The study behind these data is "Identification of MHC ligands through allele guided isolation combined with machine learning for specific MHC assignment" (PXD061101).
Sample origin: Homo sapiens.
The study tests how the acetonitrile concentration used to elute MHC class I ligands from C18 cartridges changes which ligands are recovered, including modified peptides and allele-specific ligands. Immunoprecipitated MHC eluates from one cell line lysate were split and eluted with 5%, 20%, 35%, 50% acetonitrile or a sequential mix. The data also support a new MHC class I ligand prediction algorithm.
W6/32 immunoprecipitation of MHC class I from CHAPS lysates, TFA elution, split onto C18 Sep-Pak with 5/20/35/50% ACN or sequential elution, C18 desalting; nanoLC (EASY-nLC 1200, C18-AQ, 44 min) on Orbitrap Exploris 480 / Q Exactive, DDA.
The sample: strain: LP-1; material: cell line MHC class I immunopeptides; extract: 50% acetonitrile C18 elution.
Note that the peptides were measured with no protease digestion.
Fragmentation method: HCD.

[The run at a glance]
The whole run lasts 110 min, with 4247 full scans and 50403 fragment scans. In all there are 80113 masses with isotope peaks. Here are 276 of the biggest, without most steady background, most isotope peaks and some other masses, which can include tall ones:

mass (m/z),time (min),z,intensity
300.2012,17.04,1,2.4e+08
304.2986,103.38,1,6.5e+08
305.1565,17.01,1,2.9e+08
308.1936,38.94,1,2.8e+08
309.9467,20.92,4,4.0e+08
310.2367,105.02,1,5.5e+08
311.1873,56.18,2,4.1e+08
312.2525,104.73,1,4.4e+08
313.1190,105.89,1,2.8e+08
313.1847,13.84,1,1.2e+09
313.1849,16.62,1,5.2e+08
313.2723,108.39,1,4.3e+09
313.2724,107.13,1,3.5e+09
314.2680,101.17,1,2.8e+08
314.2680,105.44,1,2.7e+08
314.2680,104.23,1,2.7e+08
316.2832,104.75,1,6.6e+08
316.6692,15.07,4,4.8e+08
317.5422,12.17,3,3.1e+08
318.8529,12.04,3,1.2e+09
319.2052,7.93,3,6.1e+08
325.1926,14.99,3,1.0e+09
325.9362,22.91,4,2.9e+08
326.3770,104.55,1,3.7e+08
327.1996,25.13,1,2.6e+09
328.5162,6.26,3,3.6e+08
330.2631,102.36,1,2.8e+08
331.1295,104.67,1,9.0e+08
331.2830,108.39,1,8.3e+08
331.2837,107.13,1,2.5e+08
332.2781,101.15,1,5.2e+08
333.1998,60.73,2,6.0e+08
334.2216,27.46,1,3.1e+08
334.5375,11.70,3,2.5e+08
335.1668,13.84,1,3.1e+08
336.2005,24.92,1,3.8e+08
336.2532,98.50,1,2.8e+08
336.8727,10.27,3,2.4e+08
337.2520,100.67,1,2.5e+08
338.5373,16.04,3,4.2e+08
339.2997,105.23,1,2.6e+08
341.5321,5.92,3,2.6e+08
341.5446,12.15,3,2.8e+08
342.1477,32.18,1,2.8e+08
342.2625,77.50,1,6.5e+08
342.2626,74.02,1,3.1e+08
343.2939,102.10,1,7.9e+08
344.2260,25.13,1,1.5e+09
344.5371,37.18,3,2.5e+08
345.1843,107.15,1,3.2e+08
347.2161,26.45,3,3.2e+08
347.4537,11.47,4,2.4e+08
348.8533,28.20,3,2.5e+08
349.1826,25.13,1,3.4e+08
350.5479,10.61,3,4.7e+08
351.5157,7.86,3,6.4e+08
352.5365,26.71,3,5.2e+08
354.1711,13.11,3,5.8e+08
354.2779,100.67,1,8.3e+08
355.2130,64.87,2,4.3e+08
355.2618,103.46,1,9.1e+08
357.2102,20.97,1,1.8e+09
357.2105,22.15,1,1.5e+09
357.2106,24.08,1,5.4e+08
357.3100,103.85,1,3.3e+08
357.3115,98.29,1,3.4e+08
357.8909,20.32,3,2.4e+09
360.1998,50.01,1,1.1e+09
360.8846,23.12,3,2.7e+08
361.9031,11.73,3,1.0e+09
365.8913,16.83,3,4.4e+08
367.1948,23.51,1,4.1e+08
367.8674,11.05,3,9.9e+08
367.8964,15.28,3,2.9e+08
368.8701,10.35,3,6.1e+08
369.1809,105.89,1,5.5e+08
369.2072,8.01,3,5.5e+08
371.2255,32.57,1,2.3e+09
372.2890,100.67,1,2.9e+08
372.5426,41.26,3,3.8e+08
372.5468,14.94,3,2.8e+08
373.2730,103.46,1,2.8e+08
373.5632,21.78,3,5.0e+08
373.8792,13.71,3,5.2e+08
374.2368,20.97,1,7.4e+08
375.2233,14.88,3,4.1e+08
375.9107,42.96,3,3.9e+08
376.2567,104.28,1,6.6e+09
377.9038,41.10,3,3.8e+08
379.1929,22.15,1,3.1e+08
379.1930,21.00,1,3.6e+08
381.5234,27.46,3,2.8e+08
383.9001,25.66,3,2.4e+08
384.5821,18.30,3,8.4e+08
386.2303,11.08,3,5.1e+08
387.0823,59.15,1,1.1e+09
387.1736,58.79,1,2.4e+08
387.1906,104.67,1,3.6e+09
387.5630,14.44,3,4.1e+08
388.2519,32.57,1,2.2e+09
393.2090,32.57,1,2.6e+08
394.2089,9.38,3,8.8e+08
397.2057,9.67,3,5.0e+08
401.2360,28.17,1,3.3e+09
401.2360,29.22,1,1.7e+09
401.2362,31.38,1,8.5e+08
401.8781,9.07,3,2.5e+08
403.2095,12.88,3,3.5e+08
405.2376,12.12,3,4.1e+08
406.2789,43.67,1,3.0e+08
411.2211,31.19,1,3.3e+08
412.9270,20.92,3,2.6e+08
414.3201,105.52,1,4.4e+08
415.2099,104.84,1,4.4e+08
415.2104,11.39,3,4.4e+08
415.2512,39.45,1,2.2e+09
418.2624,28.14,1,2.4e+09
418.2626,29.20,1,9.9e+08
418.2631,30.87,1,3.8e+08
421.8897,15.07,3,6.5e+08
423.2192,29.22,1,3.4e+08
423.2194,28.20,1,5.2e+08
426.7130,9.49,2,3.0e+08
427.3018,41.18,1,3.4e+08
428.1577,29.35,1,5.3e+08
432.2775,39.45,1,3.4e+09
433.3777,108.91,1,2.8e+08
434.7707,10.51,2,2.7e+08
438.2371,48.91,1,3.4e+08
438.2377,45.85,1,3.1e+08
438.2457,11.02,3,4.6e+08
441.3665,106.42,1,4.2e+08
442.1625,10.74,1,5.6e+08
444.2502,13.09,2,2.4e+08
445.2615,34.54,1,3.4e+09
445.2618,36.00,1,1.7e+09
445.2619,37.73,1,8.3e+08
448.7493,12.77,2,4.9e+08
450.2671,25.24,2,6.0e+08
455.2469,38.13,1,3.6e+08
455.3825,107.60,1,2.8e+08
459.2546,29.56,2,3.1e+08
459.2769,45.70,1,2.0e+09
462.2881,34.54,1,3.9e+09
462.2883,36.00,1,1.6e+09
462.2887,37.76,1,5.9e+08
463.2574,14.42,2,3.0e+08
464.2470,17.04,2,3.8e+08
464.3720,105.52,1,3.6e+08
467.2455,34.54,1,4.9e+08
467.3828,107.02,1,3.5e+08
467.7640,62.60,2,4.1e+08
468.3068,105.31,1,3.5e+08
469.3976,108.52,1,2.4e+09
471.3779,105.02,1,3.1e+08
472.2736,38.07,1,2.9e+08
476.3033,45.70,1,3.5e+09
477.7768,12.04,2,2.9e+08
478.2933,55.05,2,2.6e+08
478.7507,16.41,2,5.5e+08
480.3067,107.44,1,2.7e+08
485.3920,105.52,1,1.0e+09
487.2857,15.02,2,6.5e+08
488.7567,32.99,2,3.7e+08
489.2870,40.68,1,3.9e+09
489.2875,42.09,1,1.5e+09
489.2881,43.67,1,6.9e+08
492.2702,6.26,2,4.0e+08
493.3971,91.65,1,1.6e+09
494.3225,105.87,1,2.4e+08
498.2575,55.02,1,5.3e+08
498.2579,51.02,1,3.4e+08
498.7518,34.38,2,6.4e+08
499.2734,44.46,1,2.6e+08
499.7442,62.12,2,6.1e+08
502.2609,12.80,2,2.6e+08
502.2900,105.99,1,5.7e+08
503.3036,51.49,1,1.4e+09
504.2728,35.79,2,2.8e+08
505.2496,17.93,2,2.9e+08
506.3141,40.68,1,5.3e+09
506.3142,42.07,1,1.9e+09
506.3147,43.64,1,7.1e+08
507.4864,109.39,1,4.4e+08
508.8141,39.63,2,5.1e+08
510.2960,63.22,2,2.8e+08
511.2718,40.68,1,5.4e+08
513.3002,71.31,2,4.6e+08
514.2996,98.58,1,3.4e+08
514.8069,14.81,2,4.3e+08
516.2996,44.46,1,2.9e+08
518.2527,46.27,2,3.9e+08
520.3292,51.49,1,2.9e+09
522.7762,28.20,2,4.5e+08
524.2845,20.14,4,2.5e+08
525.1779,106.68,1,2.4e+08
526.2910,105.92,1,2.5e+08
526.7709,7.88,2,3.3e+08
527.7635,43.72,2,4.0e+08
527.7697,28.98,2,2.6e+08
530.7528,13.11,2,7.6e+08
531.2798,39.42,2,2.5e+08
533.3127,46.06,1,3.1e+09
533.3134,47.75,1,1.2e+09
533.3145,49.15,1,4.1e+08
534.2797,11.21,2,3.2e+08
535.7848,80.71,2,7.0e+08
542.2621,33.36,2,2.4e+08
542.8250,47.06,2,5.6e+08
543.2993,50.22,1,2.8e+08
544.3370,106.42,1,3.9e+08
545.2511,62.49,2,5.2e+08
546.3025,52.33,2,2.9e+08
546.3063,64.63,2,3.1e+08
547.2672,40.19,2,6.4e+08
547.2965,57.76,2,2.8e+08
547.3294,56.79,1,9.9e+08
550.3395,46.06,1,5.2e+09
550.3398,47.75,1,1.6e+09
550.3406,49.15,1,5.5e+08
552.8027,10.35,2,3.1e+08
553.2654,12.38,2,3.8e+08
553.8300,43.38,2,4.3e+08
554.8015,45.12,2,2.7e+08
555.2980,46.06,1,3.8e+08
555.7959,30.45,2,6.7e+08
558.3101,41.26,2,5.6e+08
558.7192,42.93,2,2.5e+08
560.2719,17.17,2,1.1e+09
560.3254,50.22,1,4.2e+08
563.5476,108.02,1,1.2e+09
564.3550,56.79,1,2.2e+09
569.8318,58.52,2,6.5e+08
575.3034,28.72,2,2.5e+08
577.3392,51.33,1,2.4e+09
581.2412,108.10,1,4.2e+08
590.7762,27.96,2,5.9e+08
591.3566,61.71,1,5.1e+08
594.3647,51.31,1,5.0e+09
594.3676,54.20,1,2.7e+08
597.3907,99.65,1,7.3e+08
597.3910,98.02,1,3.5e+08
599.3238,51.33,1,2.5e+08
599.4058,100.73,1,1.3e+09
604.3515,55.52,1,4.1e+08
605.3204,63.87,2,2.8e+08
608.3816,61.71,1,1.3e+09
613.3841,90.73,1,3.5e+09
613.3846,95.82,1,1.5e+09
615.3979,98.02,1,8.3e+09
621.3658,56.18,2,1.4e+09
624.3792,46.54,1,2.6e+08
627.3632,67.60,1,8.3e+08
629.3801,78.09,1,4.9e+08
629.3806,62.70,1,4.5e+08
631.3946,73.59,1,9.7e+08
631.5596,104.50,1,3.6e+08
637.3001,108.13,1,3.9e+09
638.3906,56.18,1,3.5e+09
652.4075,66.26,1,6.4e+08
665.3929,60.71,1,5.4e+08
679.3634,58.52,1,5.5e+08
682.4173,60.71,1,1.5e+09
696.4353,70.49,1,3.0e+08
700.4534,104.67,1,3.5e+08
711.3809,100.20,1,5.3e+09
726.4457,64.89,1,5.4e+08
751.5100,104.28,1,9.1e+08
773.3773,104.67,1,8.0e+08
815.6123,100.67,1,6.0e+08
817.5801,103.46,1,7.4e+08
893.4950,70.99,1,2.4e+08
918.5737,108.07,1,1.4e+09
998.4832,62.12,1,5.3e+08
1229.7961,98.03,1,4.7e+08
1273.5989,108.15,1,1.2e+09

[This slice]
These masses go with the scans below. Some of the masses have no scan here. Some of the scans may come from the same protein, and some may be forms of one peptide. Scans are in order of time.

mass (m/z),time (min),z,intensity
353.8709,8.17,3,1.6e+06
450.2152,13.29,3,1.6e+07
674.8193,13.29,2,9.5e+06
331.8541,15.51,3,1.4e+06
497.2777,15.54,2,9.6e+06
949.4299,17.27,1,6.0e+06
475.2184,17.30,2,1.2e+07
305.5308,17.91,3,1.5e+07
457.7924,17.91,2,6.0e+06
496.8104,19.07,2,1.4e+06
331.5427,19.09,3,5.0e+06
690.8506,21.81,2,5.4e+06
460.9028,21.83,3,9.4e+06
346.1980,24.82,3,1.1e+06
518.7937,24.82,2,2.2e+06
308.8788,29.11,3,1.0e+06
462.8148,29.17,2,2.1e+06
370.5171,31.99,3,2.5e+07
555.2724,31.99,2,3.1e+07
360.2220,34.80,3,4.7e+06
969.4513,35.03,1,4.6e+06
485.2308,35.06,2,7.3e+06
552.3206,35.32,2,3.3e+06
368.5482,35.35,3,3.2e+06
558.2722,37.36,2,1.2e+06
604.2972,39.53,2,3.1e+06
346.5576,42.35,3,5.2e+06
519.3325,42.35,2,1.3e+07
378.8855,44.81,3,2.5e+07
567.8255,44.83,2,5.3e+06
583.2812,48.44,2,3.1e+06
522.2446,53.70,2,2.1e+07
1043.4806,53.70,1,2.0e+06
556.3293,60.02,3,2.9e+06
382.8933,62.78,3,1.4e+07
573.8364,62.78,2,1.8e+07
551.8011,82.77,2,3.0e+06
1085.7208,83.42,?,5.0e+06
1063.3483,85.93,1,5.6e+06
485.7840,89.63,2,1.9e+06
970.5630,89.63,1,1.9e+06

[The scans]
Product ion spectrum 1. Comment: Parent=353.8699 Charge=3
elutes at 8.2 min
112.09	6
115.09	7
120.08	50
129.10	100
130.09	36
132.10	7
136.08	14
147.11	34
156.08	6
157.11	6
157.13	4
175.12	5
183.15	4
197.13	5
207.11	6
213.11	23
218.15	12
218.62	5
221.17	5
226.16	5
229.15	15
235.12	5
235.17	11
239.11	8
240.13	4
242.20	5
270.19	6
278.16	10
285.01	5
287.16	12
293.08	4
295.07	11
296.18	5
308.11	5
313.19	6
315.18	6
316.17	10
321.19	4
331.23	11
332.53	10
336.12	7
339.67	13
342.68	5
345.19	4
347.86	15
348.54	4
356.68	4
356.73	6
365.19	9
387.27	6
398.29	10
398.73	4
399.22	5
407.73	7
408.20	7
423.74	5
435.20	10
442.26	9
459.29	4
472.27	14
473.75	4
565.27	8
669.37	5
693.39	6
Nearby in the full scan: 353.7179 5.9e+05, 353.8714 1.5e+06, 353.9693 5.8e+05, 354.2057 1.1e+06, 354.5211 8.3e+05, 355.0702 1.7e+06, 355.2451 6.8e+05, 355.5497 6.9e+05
Ions assigned:
147.11  y1 +K
218.15  y2 +A
331.23  y3 +L
459.29  y4 +Q
693.39  y6 +SF
239.11  b2 +HT
365.19  b6(2+)
129.10  y1-18
130.09  y1-17
442.26  y4-17
218.62  b4-18(2+)
356.68  b6-17(2+)
347.86  precursor-18(3+)
120.08  imm(F)
Candidate peptides:
  HTKSFQLAK, firm
Source protein: Rho GTPase-activating protein 19 (ARHGAP19, Q14CB8)

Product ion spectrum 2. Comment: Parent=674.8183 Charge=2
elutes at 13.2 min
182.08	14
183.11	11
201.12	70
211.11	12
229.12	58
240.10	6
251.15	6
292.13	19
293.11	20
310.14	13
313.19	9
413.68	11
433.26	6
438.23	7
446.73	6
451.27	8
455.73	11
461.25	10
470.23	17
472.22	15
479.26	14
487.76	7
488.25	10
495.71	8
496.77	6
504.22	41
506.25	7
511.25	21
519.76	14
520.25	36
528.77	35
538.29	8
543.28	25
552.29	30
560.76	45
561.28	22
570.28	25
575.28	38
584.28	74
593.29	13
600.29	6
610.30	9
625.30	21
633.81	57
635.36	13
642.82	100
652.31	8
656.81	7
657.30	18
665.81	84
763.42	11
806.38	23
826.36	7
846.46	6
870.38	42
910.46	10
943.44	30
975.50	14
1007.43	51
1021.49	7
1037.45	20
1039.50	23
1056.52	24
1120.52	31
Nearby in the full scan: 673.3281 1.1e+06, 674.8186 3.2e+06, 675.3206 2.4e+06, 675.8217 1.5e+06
Ions assigned:
182.08  y1 +Y
310.14  y2 +Q
870.38  y6
1007.43  y7 +H
504.22  y7(2+)
1120.52  y8 +L
560.76  y8(2+)
610.30  y9(2+) +V
229.12  b2 +EV
479.26  b4 +LH
635.36  b5 +R
763.42  b6 +Q
910.46  b7 +M[Oxidation]
455.73  b7(2+)
1039.50  b8 +E
520.25  b8(2+)
584.28  b9(2+) +Q
292.13  y2-18
293.11  y2-17
806.38  y6-64
943.44  y7-64
472.22  y7-64(2+)
495.71  y7-17(2+)
1056.52  y8-64
528.77  y8-64(2+)
211.11  b2-18
461.25  b4-18
846.46  b7-64
446.73  b7-18(2+)
975.50  b8-64
1021.49  b8-18
511.25  b8-18(2+)
575.28  b9-18(2+)
201.12  a2
451.27  a4
642.82  precursor-64(2+)
665.81  precursor-18(2+)
251.15  int. LH
Candidate peptides:
  EVLHRQM[Oxidation]EQY, firm
Source protein: Pleckstrin homology domain-containing family A member 7 (PLEKHA7, Q6IQ23)

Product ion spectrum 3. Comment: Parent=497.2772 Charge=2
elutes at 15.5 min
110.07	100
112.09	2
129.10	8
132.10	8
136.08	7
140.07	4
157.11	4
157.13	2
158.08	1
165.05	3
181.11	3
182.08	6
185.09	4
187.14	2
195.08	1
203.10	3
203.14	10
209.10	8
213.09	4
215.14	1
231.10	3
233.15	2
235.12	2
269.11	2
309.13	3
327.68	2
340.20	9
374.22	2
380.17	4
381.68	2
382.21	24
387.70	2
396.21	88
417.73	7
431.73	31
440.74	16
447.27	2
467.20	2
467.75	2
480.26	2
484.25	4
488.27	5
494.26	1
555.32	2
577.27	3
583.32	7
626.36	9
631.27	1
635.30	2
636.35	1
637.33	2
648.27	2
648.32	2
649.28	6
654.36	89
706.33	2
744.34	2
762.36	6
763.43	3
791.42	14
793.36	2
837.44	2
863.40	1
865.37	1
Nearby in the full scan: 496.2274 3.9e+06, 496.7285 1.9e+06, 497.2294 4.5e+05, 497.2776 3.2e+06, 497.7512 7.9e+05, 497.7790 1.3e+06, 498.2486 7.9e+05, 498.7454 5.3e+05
Ions assigned:
132.10  y1 +L
203.14  y2 +A
340.20  y3 +H
837.44  y8
484.25  b4
583.32  b5 +V
654.36  b6 +A
327.68  b6(2+)
791.42  b7 +H
396.21  b7(2+)
431.73  b8(2+) +A
636.35  b6-18
637.33  b6-17
387.70  b7-17(2+)
555.32  a5
626.36  a6
488.27  precursor-18(2+)
181.11  int. AH-28
203.10  int. TE-28
209.10  int. AH
213.09  int. TE-18
231.10  int. TE
110.07  imm(H)
112.09  imm(R-17)
Candidate peptides:
  RPTEVAHAL, firm
Source protein: SCAN domain-containing protein 3 (SCAND3, Q6R2W3)

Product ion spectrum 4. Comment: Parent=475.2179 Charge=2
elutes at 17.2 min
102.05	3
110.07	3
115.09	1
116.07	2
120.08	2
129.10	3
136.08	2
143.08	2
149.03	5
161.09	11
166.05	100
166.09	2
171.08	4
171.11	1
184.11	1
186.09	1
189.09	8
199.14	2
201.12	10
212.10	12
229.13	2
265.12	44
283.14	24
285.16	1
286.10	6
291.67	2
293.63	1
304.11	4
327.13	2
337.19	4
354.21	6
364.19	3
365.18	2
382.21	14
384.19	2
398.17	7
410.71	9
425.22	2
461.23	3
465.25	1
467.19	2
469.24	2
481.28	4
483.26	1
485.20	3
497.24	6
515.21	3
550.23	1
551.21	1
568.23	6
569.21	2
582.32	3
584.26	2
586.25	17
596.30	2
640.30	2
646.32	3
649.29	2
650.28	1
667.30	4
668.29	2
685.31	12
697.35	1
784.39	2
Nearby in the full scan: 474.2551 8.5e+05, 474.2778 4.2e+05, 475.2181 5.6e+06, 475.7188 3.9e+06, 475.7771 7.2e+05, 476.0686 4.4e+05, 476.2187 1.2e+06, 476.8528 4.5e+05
Ions assigned:
166.05  y1 +M[Oxidation]
265.12  y2 +V
364.19  y3 +V
646.32  y6 +PNA
189.09  b2 +TS
304.11  b3 +D
515.21  b5 +PN
586.25  b6 +A
685.31  b7 +V
784.39  b8 +V
102.05  y1-64
201.12  y2-64
582.32  y6-64
697.35  y7-64
171.08  b2-18
286.10  b3-18
568.23  b6-18
667.30  b7-18
668.29  b7-17
161.09  a2
171.11  int. AV
184.11  int. PN-28
186.09  int. NA
199.14  int. VV
212.10  int. PN
283.14  int. PNA
285.16  int. NAV
327.13  int. DPN
382.21  int. PNAV
398.17  int. DPNA
481.28  int. PNAVV
Candidate peptides:
  TSDPNAVVM[Oxidation], firm
Source protein: Haloacid dehalogenase-like hydrolase domain-containing protein 2 (HDHD2, Q9H0R4)

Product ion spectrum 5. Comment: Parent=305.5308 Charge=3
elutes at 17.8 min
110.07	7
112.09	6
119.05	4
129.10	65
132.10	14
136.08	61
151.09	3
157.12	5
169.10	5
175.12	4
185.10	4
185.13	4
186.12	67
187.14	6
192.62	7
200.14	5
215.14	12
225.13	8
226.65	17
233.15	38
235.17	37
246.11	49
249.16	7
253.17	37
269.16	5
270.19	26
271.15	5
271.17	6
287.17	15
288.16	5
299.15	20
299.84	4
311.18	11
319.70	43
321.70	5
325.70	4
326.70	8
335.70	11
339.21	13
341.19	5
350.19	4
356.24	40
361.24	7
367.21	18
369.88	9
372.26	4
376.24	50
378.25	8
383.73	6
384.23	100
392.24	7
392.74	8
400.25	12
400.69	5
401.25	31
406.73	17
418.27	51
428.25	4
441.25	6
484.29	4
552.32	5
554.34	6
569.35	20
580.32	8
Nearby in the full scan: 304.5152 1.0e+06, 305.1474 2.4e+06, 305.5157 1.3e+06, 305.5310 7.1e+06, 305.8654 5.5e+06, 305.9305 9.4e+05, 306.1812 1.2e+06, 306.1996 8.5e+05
Ions assigned:
132.10  y1 +L
233.15  y2 +T
361.24  y3 +K
418.27  y4 +G
401.25  y7(2+) +RNI
270.19  b2 +IR
384.23  b3 +N
192.62  b3(2+)
554.34  b5 +IG
392.24  b7(2+) +KT
215.14  y2-18
400.25  y4-18
392.74  y7-17(2+)
253.17  b2-17
367.21  b3-17
269.16  b5-17(2+)
383.73  b7-17(2+)
356.24  a3
287.17  int. GKT
441.25  int. RNIG
112.09  imm(R-17)
Candidate peptides:
  IRNIGKTL, firm
Source protein: Small ribosomal subunit protein eS1 (RPS3A, P61247)

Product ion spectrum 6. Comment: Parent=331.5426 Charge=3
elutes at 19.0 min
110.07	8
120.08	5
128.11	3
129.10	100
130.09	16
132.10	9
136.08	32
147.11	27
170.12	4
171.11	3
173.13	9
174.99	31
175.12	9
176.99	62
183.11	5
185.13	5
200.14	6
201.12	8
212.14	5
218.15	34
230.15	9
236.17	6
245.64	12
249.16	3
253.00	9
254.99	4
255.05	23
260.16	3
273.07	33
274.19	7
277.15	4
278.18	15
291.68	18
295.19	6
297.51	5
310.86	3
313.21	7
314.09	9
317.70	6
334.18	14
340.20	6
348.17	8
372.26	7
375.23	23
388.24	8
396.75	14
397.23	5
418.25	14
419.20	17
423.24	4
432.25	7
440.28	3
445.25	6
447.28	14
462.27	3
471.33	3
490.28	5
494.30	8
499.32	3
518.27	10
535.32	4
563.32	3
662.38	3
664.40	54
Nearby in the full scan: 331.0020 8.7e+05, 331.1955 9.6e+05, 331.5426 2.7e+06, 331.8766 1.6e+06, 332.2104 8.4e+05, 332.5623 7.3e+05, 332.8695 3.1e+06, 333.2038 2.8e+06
Ions assigned:
147.11  y1 +K
218.15  y2 +A
494.30  y4 +YI
664.40  y6 +GL
396.75  y7(2+) +K
447.28  y8(2+) +T
201.12  b2 +VT
499.32  b5 +KGL
662.38  b6 +Y
388.24  b7(2+) +I
129.10  y1-18
130.09  y1-17
200.14  y2-18
183.11  b2-18
173.13  a2
471.33  a5
334.18  int. GLY
462.27  int. KGLY
136.08  imm(Y)
Candidate peptides:
  VTKGLYIAK, firm
Source protein: Spartin (SPART, Q8N0X7)

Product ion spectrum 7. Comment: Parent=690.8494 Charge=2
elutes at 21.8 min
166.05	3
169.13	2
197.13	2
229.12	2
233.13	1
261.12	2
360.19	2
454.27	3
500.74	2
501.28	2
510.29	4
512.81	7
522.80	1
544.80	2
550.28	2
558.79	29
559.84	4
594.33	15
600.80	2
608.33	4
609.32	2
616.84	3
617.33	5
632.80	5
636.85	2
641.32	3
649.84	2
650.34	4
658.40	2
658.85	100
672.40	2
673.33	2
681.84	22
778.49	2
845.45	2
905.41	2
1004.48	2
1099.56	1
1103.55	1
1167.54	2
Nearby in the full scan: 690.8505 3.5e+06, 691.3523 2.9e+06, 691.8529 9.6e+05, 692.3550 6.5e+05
Ions assigned:
166.05  y1 +M[Oxidation]
641.32  y10(2+)
197.13  b2 +VP
360.19  b3 +Y
845.45  b7
501.28  b8(2+) +R
558.79  b9(2+) +D
608.33  b10(2+) +V
905.41  y7-17
1004.48  y8-17
1167.54  y9-17
609.32  y10-64(2+)
632.80  y10-17(2+)
1099.56  b9-17
550.28  b9-17(2+)
169.13  a2
658.85  precursor-64(2+)
681.84  precursor-18(2+)
Candidate peptides:
  VPYVTRERDVM[Oxidation], firm
Source protein: 3-phosphoinositide-dependent protein kinase 1 (PDPK1, O15530) (or a close relative)

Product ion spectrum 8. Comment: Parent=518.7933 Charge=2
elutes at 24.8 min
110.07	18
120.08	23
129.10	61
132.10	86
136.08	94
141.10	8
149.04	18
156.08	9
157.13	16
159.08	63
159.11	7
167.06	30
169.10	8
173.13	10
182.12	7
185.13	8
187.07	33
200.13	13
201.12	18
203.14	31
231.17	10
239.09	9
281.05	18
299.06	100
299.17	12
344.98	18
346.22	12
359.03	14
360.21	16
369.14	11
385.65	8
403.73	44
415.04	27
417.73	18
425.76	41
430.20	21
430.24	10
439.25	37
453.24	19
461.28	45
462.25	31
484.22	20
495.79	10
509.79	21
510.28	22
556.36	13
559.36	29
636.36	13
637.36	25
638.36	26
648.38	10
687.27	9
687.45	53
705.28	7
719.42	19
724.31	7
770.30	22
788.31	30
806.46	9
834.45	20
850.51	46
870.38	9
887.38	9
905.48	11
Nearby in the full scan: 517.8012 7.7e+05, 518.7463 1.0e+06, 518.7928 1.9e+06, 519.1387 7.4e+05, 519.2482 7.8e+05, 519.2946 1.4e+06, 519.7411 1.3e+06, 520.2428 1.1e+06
Ions assigned:
132.10  y1 +L
203.14  y2 +A
559.36  y5 +RTV
687.45  y6 +K
850.51  y7 +Y
425.76  y7(2+)
461.28  y8(2+) +A
187.07  b2 +DA
834.45  b7
417.73  b7(2+)
905.48  b8 +A
453.24  b8(2+)
185.13  y2-18
159.08  a2
806.46  a7
509.79  precursor-18(2+)
510.28  precursor-17(2+)
173.13  int. TV-28
201.12  int. TV
136.08  imm(Y)
Candidate peptides:
  DAYKRTVAL, firm
Source protein: Mitochondrial inner membrane m-AAA protease component AFG3L2 (AFG3L2, Q9Y4W6)

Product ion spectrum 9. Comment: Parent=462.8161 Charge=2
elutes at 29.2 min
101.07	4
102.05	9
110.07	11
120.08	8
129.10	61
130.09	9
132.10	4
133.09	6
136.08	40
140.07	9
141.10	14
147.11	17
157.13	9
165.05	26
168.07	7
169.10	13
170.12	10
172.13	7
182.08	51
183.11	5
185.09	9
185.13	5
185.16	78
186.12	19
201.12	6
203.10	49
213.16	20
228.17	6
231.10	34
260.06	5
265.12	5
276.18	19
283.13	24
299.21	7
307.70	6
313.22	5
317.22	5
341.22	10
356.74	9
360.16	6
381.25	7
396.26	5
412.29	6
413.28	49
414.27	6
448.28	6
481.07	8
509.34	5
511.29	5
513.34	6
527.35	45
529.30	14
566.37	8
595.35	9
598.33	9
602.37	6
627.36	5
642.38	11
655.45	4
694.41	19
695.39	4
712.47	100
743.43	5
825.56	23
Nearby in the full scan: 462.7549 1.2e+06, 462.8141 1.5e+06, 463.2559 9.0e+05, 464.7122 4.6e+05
Ions assigned:
147.11  y1 +K
317.22  y3 +GL
527.35  y5 +PL
655.45  y6 +K
712.47  y7 +G
356.74  y7(2+)
825.56  y8 +L
413.28  y8(2+)
213.16  b2 +VL
129.10  y1-18
130.09  y1-17
299.21  y3-18
412.29  y4-18
381.25  b4-17
185.16  a2
396.26  int. LGKP
Candidate peptides:
  VLGKPLGLK, firm
Source protein: Probable ATP-dependent RNA helicase DDX49 (DDX49, Q9Y6V7)

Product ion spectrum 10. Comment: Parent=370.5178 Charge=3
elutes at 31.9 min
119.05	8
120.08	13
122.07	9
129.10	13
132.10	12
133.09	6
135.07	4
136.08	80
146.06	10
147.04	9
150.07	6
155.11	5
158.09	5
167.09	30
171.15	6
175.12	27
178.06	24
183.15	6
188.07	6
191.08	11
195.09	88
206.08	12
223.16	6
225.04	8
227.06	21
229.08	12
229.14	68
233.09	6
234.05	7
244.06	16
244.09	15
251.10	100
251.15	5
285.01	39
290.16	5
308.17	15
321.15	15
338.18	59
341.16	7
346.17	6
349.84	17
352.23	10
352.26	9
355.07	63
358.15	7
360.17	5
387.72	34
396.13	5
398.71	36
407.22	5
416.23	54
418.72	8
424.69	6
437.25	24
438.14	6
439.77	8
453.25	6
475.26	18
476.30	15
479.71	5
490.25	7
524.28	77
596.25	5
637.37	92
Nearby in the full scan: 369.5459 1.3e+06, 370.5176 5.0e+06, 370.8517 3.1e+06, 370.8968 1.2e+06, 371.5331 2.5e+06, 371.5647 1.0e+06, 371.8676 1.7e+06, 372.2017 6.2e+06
Ions assigned:
175.12  y1 +R
338.18  y2 +Y
437.25  y3 +V
524.28  y4 +S
637.37  y5 +L
387.72  y6(2+) +H
416.23  y7(2+) +G
158.09  y1-17
321.15  y2-17
407.22  y7-18(2+)
251.10  a2
167.09  int. GH-28
195.09  int. GH
223.16  int. HL-28
251.15  int. HL
308.17  int. GHL
358.15  int. YGH
136.08  imm(Y)
Candidate peptides:
  DYGHLSVYR, firm
Source protein: Acyl-CoA 6-desaturase (FADS2, O95864)

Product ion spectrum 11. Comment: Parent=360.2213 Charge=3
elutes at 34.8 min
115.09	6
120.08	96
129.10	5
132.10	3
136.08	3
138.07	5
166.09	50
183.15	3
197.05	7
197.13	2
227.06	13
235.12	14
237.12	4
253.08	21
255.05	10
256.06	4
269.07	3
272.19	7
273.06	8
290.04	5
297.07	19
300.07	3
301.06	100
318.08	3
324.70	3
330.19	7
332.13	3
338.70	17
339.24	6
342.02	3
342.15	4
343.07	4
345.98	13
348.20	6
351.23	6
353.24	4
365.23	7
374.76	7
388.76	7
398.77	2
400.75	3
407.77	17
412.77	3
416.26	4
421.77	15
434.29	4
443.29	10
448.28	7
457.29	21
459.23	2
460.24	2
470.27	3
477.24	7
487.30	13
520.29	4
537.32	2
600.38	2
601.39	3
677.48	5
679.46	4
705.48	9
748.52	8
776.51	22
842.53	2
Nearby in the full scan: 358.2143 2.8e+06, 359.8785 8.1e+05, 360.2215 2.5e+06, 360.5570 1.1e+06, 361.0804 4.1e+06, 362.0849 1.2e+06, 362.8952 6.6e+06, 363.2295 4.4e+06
Ions assigned:
166.09  y1 +F
237.12  y2 +A
235.12  b2 +HP
365.23  b6(2+)
842.53  b7 +L
421.77  b7(2+)
457.29  b8(2+) +A
412.77  b7-18(2+)
448.28  b8-18(2+)
705.48  int. PKRPLL
120.08  imm(F)
Candidate peptides:
  HPKRPLLAF, good
Source protein: THO complex subunit 3 (THOC3, Q96J01)

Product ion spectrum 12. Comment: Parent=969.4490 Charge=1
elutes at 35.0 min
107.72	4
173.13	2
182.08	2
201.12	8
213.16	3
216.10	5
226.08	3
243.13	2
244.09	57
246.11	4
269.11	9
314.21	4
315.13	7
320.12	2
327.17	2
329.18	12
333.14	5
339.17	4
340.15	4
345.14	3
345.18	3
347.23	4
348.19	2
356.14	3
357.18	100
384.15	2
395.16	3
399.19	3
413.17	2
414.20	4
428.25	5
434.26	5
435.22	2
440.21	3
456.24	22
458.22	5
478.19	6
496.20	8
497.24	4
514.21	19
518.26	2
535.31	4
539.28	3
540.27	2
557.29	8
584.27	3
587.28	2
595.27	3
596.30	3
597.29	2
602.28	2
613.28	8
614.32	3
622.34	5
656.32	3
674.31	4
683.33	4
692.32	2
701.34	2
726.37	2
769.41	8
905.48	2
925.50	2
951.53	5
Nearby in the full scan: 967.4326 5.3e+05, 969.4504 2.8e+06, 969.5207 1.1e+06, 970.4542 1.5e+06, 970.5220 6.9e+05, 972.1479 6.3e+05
Ions assigned:
182.08  y1 +Y
269.11  y2 +S
356.14  y3 +S
413.17  y4 +G
514.21  y5 +T
613.28  y6 +V
726.37  y7 +L
244.09  b2 +NE
357.18  b3 +L
456.24  b4 +V
557.29  b5 +T
614.32  b6 +G
701.34  b7 +S
395.16  y4-18
496.20  y5-18
595.27  y6-18
539.28  b5-18
540.27  b5-17
596.30  b6-18
597.29  b6-17
683.33  b7-18
216.10  a2
329.18  a3
428.25  a4
173.13  int. VT-28
201.12  int. VT
213.16  int. LV
243.13  int. EL
246.11  int. TGS
314.21  int. LVT
333.14  int. TGSS
345.18  int. VTGS
Candidate peptides:
  NELVTGSSY, firm
Source protein: Aladin (AAAS, Q9NRG9)

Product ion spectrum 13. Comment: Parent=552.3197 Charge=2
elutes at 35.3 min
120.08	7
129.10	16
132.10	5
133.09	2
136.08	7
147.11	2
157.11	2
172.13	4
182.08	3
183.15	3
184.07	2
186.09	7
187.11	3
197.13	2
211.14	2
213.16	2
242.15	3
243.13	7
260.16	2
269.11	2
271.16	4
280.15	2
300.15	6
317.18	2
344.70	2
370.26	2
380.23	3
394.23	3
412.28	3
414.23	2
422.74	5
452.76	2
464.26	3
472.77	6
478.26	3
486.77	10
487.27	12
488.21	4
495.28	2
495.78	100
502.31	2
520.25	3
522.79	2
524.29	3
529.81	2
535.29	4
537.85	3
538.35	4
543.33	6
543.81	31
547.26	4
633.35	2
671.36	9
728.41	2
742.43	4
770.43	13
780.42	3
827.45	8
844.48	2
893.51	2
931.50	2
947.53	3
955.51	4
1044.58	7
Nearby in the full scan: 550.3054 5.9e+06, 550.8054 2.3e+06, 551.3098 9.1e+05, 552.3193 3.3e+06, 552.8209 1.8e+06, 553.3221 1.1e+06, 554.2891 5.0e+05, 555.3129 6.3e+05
Ions assigned:
132.10  y1 +L
260.16  y2 +Q
317.18  y3 +G
947.53  y8
412.28  b3 +RVR
271.16  b4(2+) +E
344.70  b5(2+) +F
394.23  b6(2+) +V
844.48  b7 +G
422.74  b7(2+)
486.77  b8(2+) +Q
242.15  y2-18
243.13  y2-17
300.15  y3-17
524.29  b4-17
671.36  b5-17
770.43  b6-17
827.45  b7-17
414.23  b7-17(2+)
955.51  b8-17
478.26  b8-17(2+)
543.81  precursor-17(2+)
120.08  imm(F)
Candidate peptides:
  RVREFVGQL, firm
Source protein: von Willebrand factor A domain-containing protein 1 (VWA1, Q6PCB0)

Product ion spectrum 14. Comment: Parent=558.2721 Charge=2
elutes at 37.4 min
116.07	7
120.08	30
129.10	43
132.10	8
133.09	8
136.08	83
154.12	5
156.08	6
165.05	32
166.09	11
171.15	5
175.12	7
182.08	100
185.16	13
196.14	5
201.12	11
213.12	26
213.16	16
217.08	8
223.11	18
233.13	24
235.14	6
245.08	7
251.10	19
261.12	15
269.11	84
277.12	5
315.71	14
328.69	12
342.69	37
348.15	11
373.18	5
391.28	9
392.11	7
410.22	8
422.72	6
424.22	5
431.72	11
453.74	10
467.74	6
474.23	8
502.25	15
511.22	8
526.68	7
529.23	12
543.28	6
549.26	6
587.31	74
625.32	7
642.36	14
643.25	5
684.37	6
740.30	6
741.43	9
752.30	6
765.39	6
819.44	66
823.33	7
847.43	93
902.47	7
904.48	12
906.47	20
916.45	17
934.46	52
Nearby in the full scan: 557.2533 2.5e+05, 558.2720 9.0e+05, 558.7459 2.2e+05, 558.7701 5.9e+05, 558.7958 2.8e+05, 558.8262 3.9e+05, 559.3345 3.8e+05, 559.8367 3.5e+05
Ions assigned:
182.08  y1 +Y
269.11  y2 +S
529.23  y4 +PY
217.08  b2 +SE
373.18  b3 +R
474.23  b4 +T
587.31  b5 +L
684.37  b6 +P
342.69  b6(2+)
847.43  b7 +Y
424.22  b7(2+)
934.46  b8 +S
467.74  b8(2+)
251.10  y2-18
511.22  y4-18
916.45  b8-18
819.44  a7
906.47  a8
549.26  precursor-18(2+)
233.13  int. PY-28
261.12  int. PY
348.15  int. PYS
136.08  imm(Y)
Candidate peptides:
  SERTLPYSY, firm
Source protein: Protocadherin gamma-B3 (PCDHGB3, Q9Y5G1)

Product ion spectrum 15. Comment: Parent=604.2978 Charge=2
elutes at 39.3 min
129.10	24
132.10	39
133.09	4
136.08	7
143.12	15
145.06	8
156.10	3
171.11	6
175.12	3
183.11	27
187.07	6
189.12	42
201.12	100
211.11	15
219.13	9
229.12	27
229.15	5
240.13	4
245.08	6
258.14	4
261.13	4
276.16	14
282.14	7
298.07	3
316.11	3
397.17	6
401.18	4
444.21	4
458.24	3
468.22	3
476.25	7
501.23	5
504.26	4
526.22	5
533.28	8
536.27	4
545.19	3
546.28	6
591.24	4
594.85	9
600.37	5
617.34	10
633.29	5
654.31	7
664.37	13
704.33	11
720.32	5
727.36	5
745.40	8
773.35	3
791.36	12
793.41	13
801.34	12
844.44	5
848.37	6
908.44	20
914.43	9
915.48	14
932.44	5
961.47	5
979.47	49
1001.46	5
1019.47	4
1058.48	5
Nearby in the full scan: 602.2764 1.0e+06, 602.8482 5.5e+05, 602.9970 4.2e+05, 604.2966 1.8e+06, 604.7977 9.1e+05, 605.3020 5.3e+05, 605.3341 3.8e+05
Ions assigned:
132.10  y1 +L
189.12  y2 +G
276.16  y3 +S
536.27  y5 +M[Oxidation]L
664.37  y6 +K
793.41  y7 +E
908.44  y8 +D
979.47  y9 +A
229.12  b2 +EV
932.44  b8
1019.47  b9 +S
171.11  y2-18
258.14  y3-18
600.37  y6-64
844.44  y8-64
915.48  y9-64
961.47  y9-18
211.11  b2-18
282.14  b3-18
397.17  b4-18
526.22  b5-18
654.31  b6-18
801.34  b7-18
401.18  b7-18(2+)
914.43  b8-18
1001.46  b9-18
501.23  b9-18(2+)
1058.48  b10-18
201.12  a2
145.06  int. SG
187.07  int. AD
245.08  int. DE
261.13  int. M[Oxidation]L
316.11  int. ADE
444.21  int. ADEK
476.25  int. KM[Oxidation]LS
Candidate peptides:
  EVADEKM[Oxidation]LSGL, firm
Source protein: Condensin complex subunit 2 (NCAPH, Q15003)

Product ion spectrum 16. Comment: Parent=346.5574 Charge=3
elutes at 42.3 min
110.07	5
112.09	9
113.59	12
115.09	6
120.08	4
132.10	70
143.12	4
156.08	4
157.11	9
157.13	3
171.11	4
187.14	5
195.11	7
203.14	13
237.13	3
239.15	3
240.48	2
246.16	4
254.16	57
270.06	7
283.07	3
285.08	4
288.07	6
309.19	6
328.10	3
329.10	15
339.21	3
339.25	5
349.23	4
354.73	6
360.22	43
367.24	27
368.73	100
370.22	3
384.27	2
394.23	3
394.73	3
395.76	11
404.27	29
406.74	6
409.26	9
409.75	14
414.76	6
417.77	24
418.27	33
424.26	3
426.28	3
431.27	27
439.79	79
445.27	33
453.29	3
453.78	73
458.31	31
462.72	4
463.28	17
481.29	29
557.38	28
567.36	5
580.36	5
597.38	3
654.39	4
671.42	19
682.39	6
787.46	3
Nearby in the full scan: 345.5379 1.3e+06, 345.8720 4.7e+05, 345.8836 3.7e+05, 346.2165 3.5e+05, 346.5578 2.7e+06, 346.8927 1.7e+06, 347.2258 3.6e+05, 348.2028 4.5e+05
Ions assigned:
132.10  y1 +L
203.14  y2 +A
458.31  y4 +RV
557.38  y5 +V
671.42  y6 +N
254.16  b2 +RP
367.24  b3 +L
481.29  b4 +N
580.36  b5 +V
368.73  b6(2+) +R
418.27  b7(2+) +V
453.78  b8(2+) +A
654.39  y6-17
237.13  b2-17
349.23  b3-18
463.28  b4-18
360.22  b6-17(2+)
409.26  b7-18(2+)
409.75  b7-17(2+)
445.27  b8-17(2+)
339.25  a3
453.29  a4
143.12  int. VA-28
171.11  int. VA
370.22  int. NVR
426.28  int. VRVA
112.09  imm(R-17)
Candidate peptides:
  RPLNVRVAL, firm
Source protein: Disintegrin and metalloproteinase domain-containing protein 15 (ADAM15, Q13444)

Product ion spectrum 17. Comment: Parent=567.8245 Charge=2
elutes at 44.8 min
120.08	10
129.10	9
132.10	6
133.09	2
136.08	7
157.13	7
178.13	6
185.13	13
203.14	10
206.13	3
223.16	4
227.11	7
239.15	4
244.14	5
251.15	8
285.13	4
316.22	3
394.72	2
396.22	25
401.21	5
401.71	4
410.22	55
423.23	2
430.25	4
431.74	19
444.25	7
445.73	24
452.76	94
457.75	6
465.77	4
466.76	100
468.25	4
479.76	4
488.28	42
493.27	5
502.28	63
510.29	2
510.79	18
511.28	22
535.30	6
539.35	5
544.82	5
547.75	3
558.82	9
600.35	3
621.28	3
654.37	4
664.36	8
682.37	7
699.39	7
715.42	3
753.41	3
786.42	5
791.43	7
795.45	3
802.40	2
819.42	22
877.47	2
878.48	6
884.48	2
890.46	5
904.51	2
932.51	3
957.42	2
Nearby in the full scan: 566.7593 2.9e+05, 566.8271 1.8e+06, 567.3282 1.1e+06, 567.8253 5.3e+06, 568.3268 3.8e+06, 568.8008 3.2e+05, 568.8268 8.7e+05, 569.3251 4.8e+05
Ions assigned:
132.10  y1 +L
203.14  y2 +A
316.22  y3 +L
600.35  y5 +FH
244.14  b2 +SR
535.30  b4 +YK
682.37  b5 +F
819.42  b6 +H
410.22  b6(2+)
932.51  b7 +L
466.76  b7(2+)
502.28  b8(2+) +A
185.13  y2-18
227.11  b2-17
664.36  b5-18
802.40  b6-17
401.21  b6-18(2+)
401.71  b6-17(2+)
457.75  b7-18(2+)
493.27  b8-18(2+)
654.37  a5
791.43  a6
904.51  a7
558.82  precursor-18(2+)
223.16  int. HL-28
251.15  int. HL
285.13  int. FH
120.08  imm(F)
136.08  imm(Y)
Candidate peptides:
  SRYKFHLAL, firm
Source protein: GDP-fucose protein O-fucosyltransferase 4 (FUT11, Q495W5)

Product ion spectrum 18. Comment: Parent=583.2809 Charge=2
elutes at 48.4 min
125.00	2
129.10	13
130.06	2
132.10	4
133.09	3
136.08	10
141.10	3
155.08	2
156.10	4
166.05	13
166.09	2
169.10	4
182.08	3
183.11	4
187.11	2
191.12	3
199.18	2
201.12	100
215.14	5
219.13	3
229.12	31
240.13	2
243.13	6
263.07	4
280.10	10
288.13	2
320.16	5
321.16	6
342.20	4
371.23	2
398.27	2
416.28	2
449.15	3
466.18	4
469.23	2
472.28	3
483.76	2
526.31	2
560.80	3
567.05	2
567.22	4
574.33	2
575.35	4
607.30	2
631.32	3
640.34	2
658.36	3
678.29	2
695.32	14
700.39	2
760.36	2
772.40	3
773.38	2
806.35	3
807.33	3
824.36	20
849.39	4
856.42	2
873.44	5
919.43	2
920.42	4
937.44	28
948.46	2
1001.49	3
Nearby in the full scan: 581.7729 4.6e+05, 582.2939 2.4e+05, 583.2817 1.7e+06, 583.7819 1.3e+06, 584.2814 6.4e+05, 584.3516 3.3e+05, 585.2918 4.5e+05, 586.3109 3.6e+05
Ions assigned:
166.05  y1 +M[Oxidation]
280.10  y2 +N
466.18  y3 +W
567.22  y4 +T
695.32  y5 +K
824.36  y6 +E
937.44  y7 +L
469.23  y7(2+)
229.12  b2 +DI
342.20  b3 +L
700.39  b6 +EKT
263.07  y2-17
449.15  y3-17
631.32  y5-64
678.29  y5-17
760.36  y6-64
806.35  y6-18
807.33  y6-17
873.44  y7-64
919.43  y7-18
920.42  y7-17
201.12  a2
215.14  int. LE-28
243.13  int. LE
288.13  int. TW
371.23  int. LEK
472.28  int. LEKT
Candidate peptides:
  DILEKTWNM[Oxidation], firm
Source protein: Threonine synthase-like 1 (THNSL1, Q8IYQ7)

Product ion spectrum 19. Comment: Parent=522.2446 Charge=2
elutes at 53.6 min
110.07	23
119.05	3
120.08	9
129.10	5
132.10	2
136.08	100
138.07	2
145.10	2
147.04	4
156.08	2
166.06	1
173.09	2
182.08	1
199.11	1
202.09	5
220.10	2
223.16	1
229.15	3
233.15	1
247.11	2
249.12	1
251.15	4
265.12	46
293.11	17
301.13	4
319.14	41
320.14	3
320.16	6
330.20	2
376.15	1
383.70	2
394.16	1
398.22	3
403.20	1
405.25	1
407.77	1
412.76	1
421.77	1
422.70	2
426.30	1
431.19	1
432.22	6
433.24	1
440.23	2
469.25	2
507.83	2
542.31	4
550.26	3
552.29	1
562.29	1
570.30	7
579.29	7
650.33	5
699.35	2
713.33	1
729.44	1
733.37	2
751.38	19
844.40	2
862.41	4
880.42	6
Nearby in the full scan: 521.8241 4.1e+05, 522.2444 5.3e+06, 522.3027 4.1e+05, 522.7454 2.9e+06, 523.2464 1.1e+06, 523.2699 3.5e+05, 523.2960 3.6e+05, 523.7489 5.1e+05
Ions assigned:
182.08  y1 +Y
319.14  y2 +H
432.22  y3 +I
579.29  y4 +F
650.33  y5 +A
751.38  y6 +T
880.42  y7 +E
293.11  b2 +YE
394.16  b3 +T
862.41  b7
301.13  y2-18
733.37  y6-18
376.15  b3-18
844.40  b7-18
422.70  b7-18(2+)
265.12  a2
145.10  int. TA-28
173.09  int. TA
223.16  int. IH-28
251.15  int. IH
320.16  int. TAF
398.22  int. FIH
433.24  int. TAFI
469.25  int. AFIH
110.07  imm(H)
120.08  imm(F)
136.08  imm(Y)
Candidate peptides:
  YETAFIHY, firm
Source protein: Protein sel-1 homolog 1 (SEL1L, Q9UBV2)

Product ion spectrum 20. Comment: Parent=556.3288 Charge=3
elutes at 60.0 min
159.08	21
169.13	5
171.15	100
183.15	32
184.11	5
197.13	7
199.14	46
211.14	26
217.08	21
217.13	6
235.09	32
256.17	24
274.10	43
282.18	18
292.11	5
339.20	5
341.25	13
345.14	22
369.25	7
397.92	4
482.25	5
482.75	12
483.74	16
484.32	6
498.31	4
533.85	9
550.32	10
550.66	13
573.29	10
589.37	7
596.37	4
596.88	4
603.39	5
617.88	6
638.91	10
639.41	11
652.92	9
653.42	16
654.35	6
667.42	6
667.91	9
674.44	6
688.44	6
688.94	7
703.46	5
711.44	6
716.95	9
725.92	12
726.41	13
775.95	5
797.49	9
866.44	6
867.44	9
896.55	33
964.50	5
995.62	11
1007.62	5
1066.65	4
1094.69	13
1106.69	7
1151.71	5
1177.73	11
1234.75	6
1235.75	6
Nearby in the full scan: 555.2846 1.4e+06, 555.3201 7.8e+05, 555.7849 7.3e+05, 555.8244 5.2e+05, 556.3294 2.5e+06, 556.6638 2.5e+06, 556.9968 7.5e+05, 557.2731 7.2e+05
Ions assigned:
235.09  y2 +TD
292.11  y3 +G
573.29  y6 +PLA
199.14  b2 +VV
256.17  b3 +G
369.25  b4 +I
711.44  b7 +KVD
896.55  b9 +KG
995.62  b10 +V
498.31  b10(2+)
1094.69  b11 +V
596.37  b12(2+) +P
652.92  b13(2+) +L
688.44  b14(2+) +A
716.95  b15(2+) +G
217.08  y2-18
274.10  y3-18
345.14  y4-18
654.35  y7-18
725.92  y15-18(2+)
726.41  y15-17(2+)
171.15  a2
341.25  a4
550.32  precursor-18(3+)
159.08  int. GT
169.13  int. VP-28
183.15  int. PL-28
197.13  int. VP
211.14  int. PL
282.18  int. PLA
339.20  int. PLAG
550.66  precursor-18(3+) isotope
596.88  b12(2+) isotope
688.94  b14(2+) isotope
Candidate peptides:
  VVGIKVDKGVVPLAGTD, firm
Source protein: Fructose-bisphosphate aldolase C (ALDOC, P09972)

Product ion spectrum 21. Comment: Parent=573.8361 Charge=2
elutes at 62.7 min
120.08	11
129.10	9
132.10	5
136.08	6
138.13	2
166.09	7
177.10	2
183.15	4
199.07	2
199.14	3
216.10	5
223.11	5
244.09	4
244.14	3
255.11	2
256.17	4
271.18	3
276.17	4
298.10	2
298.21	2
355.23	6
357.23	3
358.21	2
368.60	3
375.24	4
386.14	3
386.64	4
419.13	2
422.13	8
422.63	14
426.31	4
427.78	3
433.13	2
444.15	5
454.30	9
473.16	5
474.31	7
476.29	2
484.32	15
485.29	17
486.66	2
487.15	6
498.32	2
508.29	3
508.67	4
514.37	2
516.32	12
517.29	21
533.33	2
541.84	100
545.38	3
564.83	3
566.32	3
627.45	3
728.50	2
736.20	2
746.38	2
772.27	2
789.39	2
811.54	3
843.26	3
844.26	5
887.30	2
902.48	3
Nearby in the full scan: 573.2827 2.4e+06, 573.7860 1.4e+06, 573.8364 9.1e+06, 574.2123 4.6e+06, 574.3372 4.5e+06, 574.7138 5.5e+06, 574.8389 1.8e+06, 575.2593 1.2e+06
Ions assigned:
132.10  y1 +L
514.37  y4 +LLR
627.45  y5 +L
728.50  y6 +T
516.32  y8(2+) +RM[Oxidation]
746.38  b6
508.29  b8(2+) +LR
271.18  y2-17
811.54  y7-64
484.32  y8-64(2+)
255.11  b2-17
244.14  a2
541.84  precursor-64(2+)
564.83  precursor-18(2+)
Candidate peptides:
  DRM[Oxidation]TLLLRL, good
Source protein: Centromere protein H (CENPH, Q9H3R5)

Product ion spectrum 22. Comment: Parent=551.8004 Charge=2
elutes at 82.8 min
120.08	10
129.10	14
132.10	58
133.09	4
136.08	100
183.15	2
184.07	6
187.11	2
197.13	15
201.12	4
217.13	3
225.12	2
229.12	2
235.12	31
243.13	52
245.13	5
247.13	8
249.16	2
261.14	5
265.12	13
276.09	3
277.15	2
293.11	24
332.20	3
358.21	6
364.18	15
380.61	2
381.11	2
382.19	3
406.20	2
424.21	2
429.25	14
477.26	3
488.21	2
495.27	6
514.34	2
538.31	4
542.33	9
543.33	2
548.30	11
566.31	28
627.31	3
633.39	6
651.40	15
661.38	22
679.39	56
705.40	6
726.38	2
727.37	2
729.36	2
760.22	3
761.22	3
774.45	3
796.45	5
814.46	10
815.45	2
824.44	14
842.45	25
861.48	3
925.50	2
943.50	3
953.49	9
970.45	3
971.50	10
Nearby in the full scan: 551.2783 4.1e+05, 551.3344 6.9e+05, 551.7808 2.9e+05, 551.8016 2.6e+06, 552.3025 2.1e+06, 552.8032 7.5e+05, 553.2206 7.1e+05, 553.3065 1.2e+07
Ions assigned:
132.10  y1 +L
261.14  y2 +E
424.21  y3 +Y
235.12  b2 +HP
382.19  b3 +F
495.27  b4 +L
566.31  b5 +A
679.39  b6 +I
842.45  b7 +Y
971.50  b8 +E
243.13  y2-18
406.20  y3-18
364.18  b3-18
477.26  b4-18
548.30  b5-18
661.38  b6-18
824.44  b7-18
953.49  b8-18
538.31  a5
651.40  a6
814.46  a7
943.50  a8
217.13  int. PF-28
245.13  int. PF
249.16  int. IY-28
265.12  int. YE-28
277.15  int. IY
293.11  int. YE
332.20  int. FLA
358.21  int. PFL
429.25  int. PFLA
542.33  int. PFLAI
705.40  int. PFLAIY
120.08  imm(F)
136.08  imm(Y)
Candidate peptides:
  HPFLAIYEL, firm
Source protein: Phospholipase D2 (PLD2, O14939)

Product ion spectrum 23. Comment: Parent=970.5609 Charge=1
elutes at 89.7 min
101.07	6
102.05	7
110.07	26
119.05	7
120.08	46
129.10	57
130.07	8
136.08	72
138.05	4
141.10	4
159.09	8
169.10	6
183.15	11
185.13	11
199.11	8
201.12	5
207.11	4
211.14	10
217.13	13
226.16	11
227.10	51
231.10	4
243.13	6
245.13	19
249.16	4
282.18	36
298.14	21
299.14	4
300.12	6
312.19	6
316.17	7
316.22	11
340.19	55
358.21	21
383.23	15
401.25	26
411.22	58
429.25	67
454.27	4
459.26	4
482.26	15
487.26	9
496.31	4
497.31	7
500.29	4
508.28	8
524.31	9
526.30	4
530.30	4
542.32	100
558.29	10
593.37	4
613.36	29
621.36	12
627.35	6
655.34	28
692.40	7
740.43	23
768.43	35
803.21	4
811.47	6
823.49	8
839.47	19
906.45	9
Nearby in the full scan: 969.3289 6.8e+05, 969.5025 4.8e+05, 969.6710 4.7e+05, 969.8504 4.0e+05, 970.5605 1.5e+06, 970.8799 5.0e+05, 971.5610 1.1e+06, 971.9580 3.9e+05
Ions assigned:
316.22  y3 +IAL
542.32  y5 +PE
613.36  y6 +A
823.49  y8 +PI
245.13  b2 +FP
358.21  b3 +I
429.25  b4 +A
526.30  b5 +P
655.34  b6 +E
768.43  b7 +I
839.47  b8 +A
185.13  y2-18
524.31  y5-18
217.13  a2
401.25  a4
627.35  a6
740.43  a7
811.47  a8
282.18  int. PIA
298.14  int. APE
340.19  int. PEI
411.22  int. IAPE
508.28  int. PIAPE
621.36  int. PIAPEI
102.05  imm(E)
120.08  imm(F)
Candidate peptides:
  FPIAPEIAL, firm
Source protein: Elongin-C (ELOC, Q15369)

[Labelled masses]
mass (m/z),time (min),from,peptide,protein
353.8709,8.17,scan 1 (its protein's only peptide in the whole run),HTKSFQLAK,ARHGAP19 (rests on one peptide)
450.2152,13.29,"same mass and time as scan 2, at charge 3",EVLHRQM[Oxidation]EQY,PLEKHA7
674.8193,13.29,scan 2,EVLHRQM[Oxidation]EQY,PLEKHA7
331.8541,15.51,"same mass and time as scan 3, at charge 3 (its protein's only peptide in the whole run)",RPTEVAHAL,SCAND3 (rests on one peptide)
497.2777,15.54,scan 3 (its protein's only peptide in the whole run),RPTEVAHAL,SCAND3 (rests on one peptide)
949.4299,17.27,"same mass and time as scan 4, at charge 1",TSDPNAVVM[Oxidation],HDHD2
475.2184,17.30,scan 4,TSDPNAVVM[Oxidation],HDHD2
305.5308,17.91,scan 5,IRNIGKTL,RPS3A
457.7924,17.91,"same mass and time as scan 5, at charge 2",IRNIGKTL,RPS3A
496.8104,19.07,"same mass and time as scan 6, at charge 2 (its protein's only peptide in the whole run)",VTKGLYIAK,SPART (rests on one peptide)
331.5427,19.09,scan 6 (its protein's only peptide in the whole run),VTKGLYIAK,SPART (rests on one peptide)
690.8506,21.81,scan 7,VPYVTRERDVM[Oxidation],PDPK1 (or a close relative)
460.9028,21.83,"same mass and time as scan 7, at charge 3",VPYVTRERDVM[Oxidation],PDPK1 (or a close relative)
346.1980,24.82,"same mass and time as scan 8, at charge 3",DAYKRTVAL,AFG3L2
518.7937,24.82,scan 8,DAYKRTVAL,AFG3L2
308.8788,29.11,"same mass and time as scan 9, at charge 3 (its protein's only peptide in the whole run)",VLGKPLGLK,DDX49 (rests on one peptide)
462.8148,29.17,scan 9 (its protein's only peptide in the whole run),VLGKPLGLK,DDX49 (rests on one peptide)
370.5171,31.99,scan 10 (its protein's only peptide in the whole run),DYGHLSVYR,FADS2 (rests on one peptide)
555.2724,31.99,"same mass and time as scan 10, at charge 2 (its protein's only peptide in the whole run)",DYGHLSVYR,FADS2 (rests on one peptide)
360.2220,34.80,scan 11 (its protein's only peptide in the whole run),HPKRPLLAF,THOC3 (rests on one peptide)
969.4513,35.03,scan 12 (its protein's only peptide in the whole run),NELVTGSSY,AAAS (rests on one peptide)
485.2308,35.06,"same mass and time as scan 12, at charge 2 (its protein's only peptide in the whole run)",NELVTGSSY,AAAS (rests on one peptide)
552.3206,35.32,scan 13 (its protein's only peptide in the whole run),RVREFVGQL,VWA1 (rests on one peptide)
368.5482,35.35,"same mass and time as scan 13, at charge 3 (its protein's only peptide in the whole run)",RVREFVGQL,VWA1 (rests on one peptide)
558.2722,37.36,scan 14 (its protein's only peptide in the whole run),SERTLPYSY,PCDHGB3 (rests on one peptide)
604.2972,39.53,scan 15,EVADEKM[Oxidation]LSGL,NCAPH
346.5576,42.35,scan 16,RPLNVRVAL,ADAM15
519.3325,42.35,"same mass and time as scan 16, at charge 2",RPLNVRVAL,ADAM15
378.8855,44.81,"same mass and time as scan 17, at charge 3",SRYKFHLAL,FUT11
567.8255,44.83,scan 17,SRYKFHLAL,FUT11
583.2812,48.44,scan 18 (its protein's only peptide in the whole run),DILEKTWNM[Oxidation],THNSL1 (rests on one peptide)
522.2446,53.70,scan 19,YETAFIHY,SEL1L
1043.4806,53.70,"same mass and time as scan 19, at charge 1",YETAFIHY,SEL1L
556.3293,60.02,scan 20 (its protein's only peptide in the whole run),VVGIKVDKGVVPLAGTD,ALDOC (rests on one peptide)
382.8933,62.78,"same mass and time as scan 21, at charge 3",DRM[Oxidation]TLLLRL,CENPH
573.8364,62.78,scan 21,DRM[Oxidation]TLLLRL,CENPH
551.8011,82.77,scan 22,HPFLAIYEL,PLD2
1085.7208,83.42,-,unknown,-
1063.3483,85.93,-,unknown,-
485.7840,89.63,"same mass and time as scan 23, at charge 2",FPIAPEIAL,ELOC
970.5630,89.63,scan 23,FPIAPEIAL,ELOC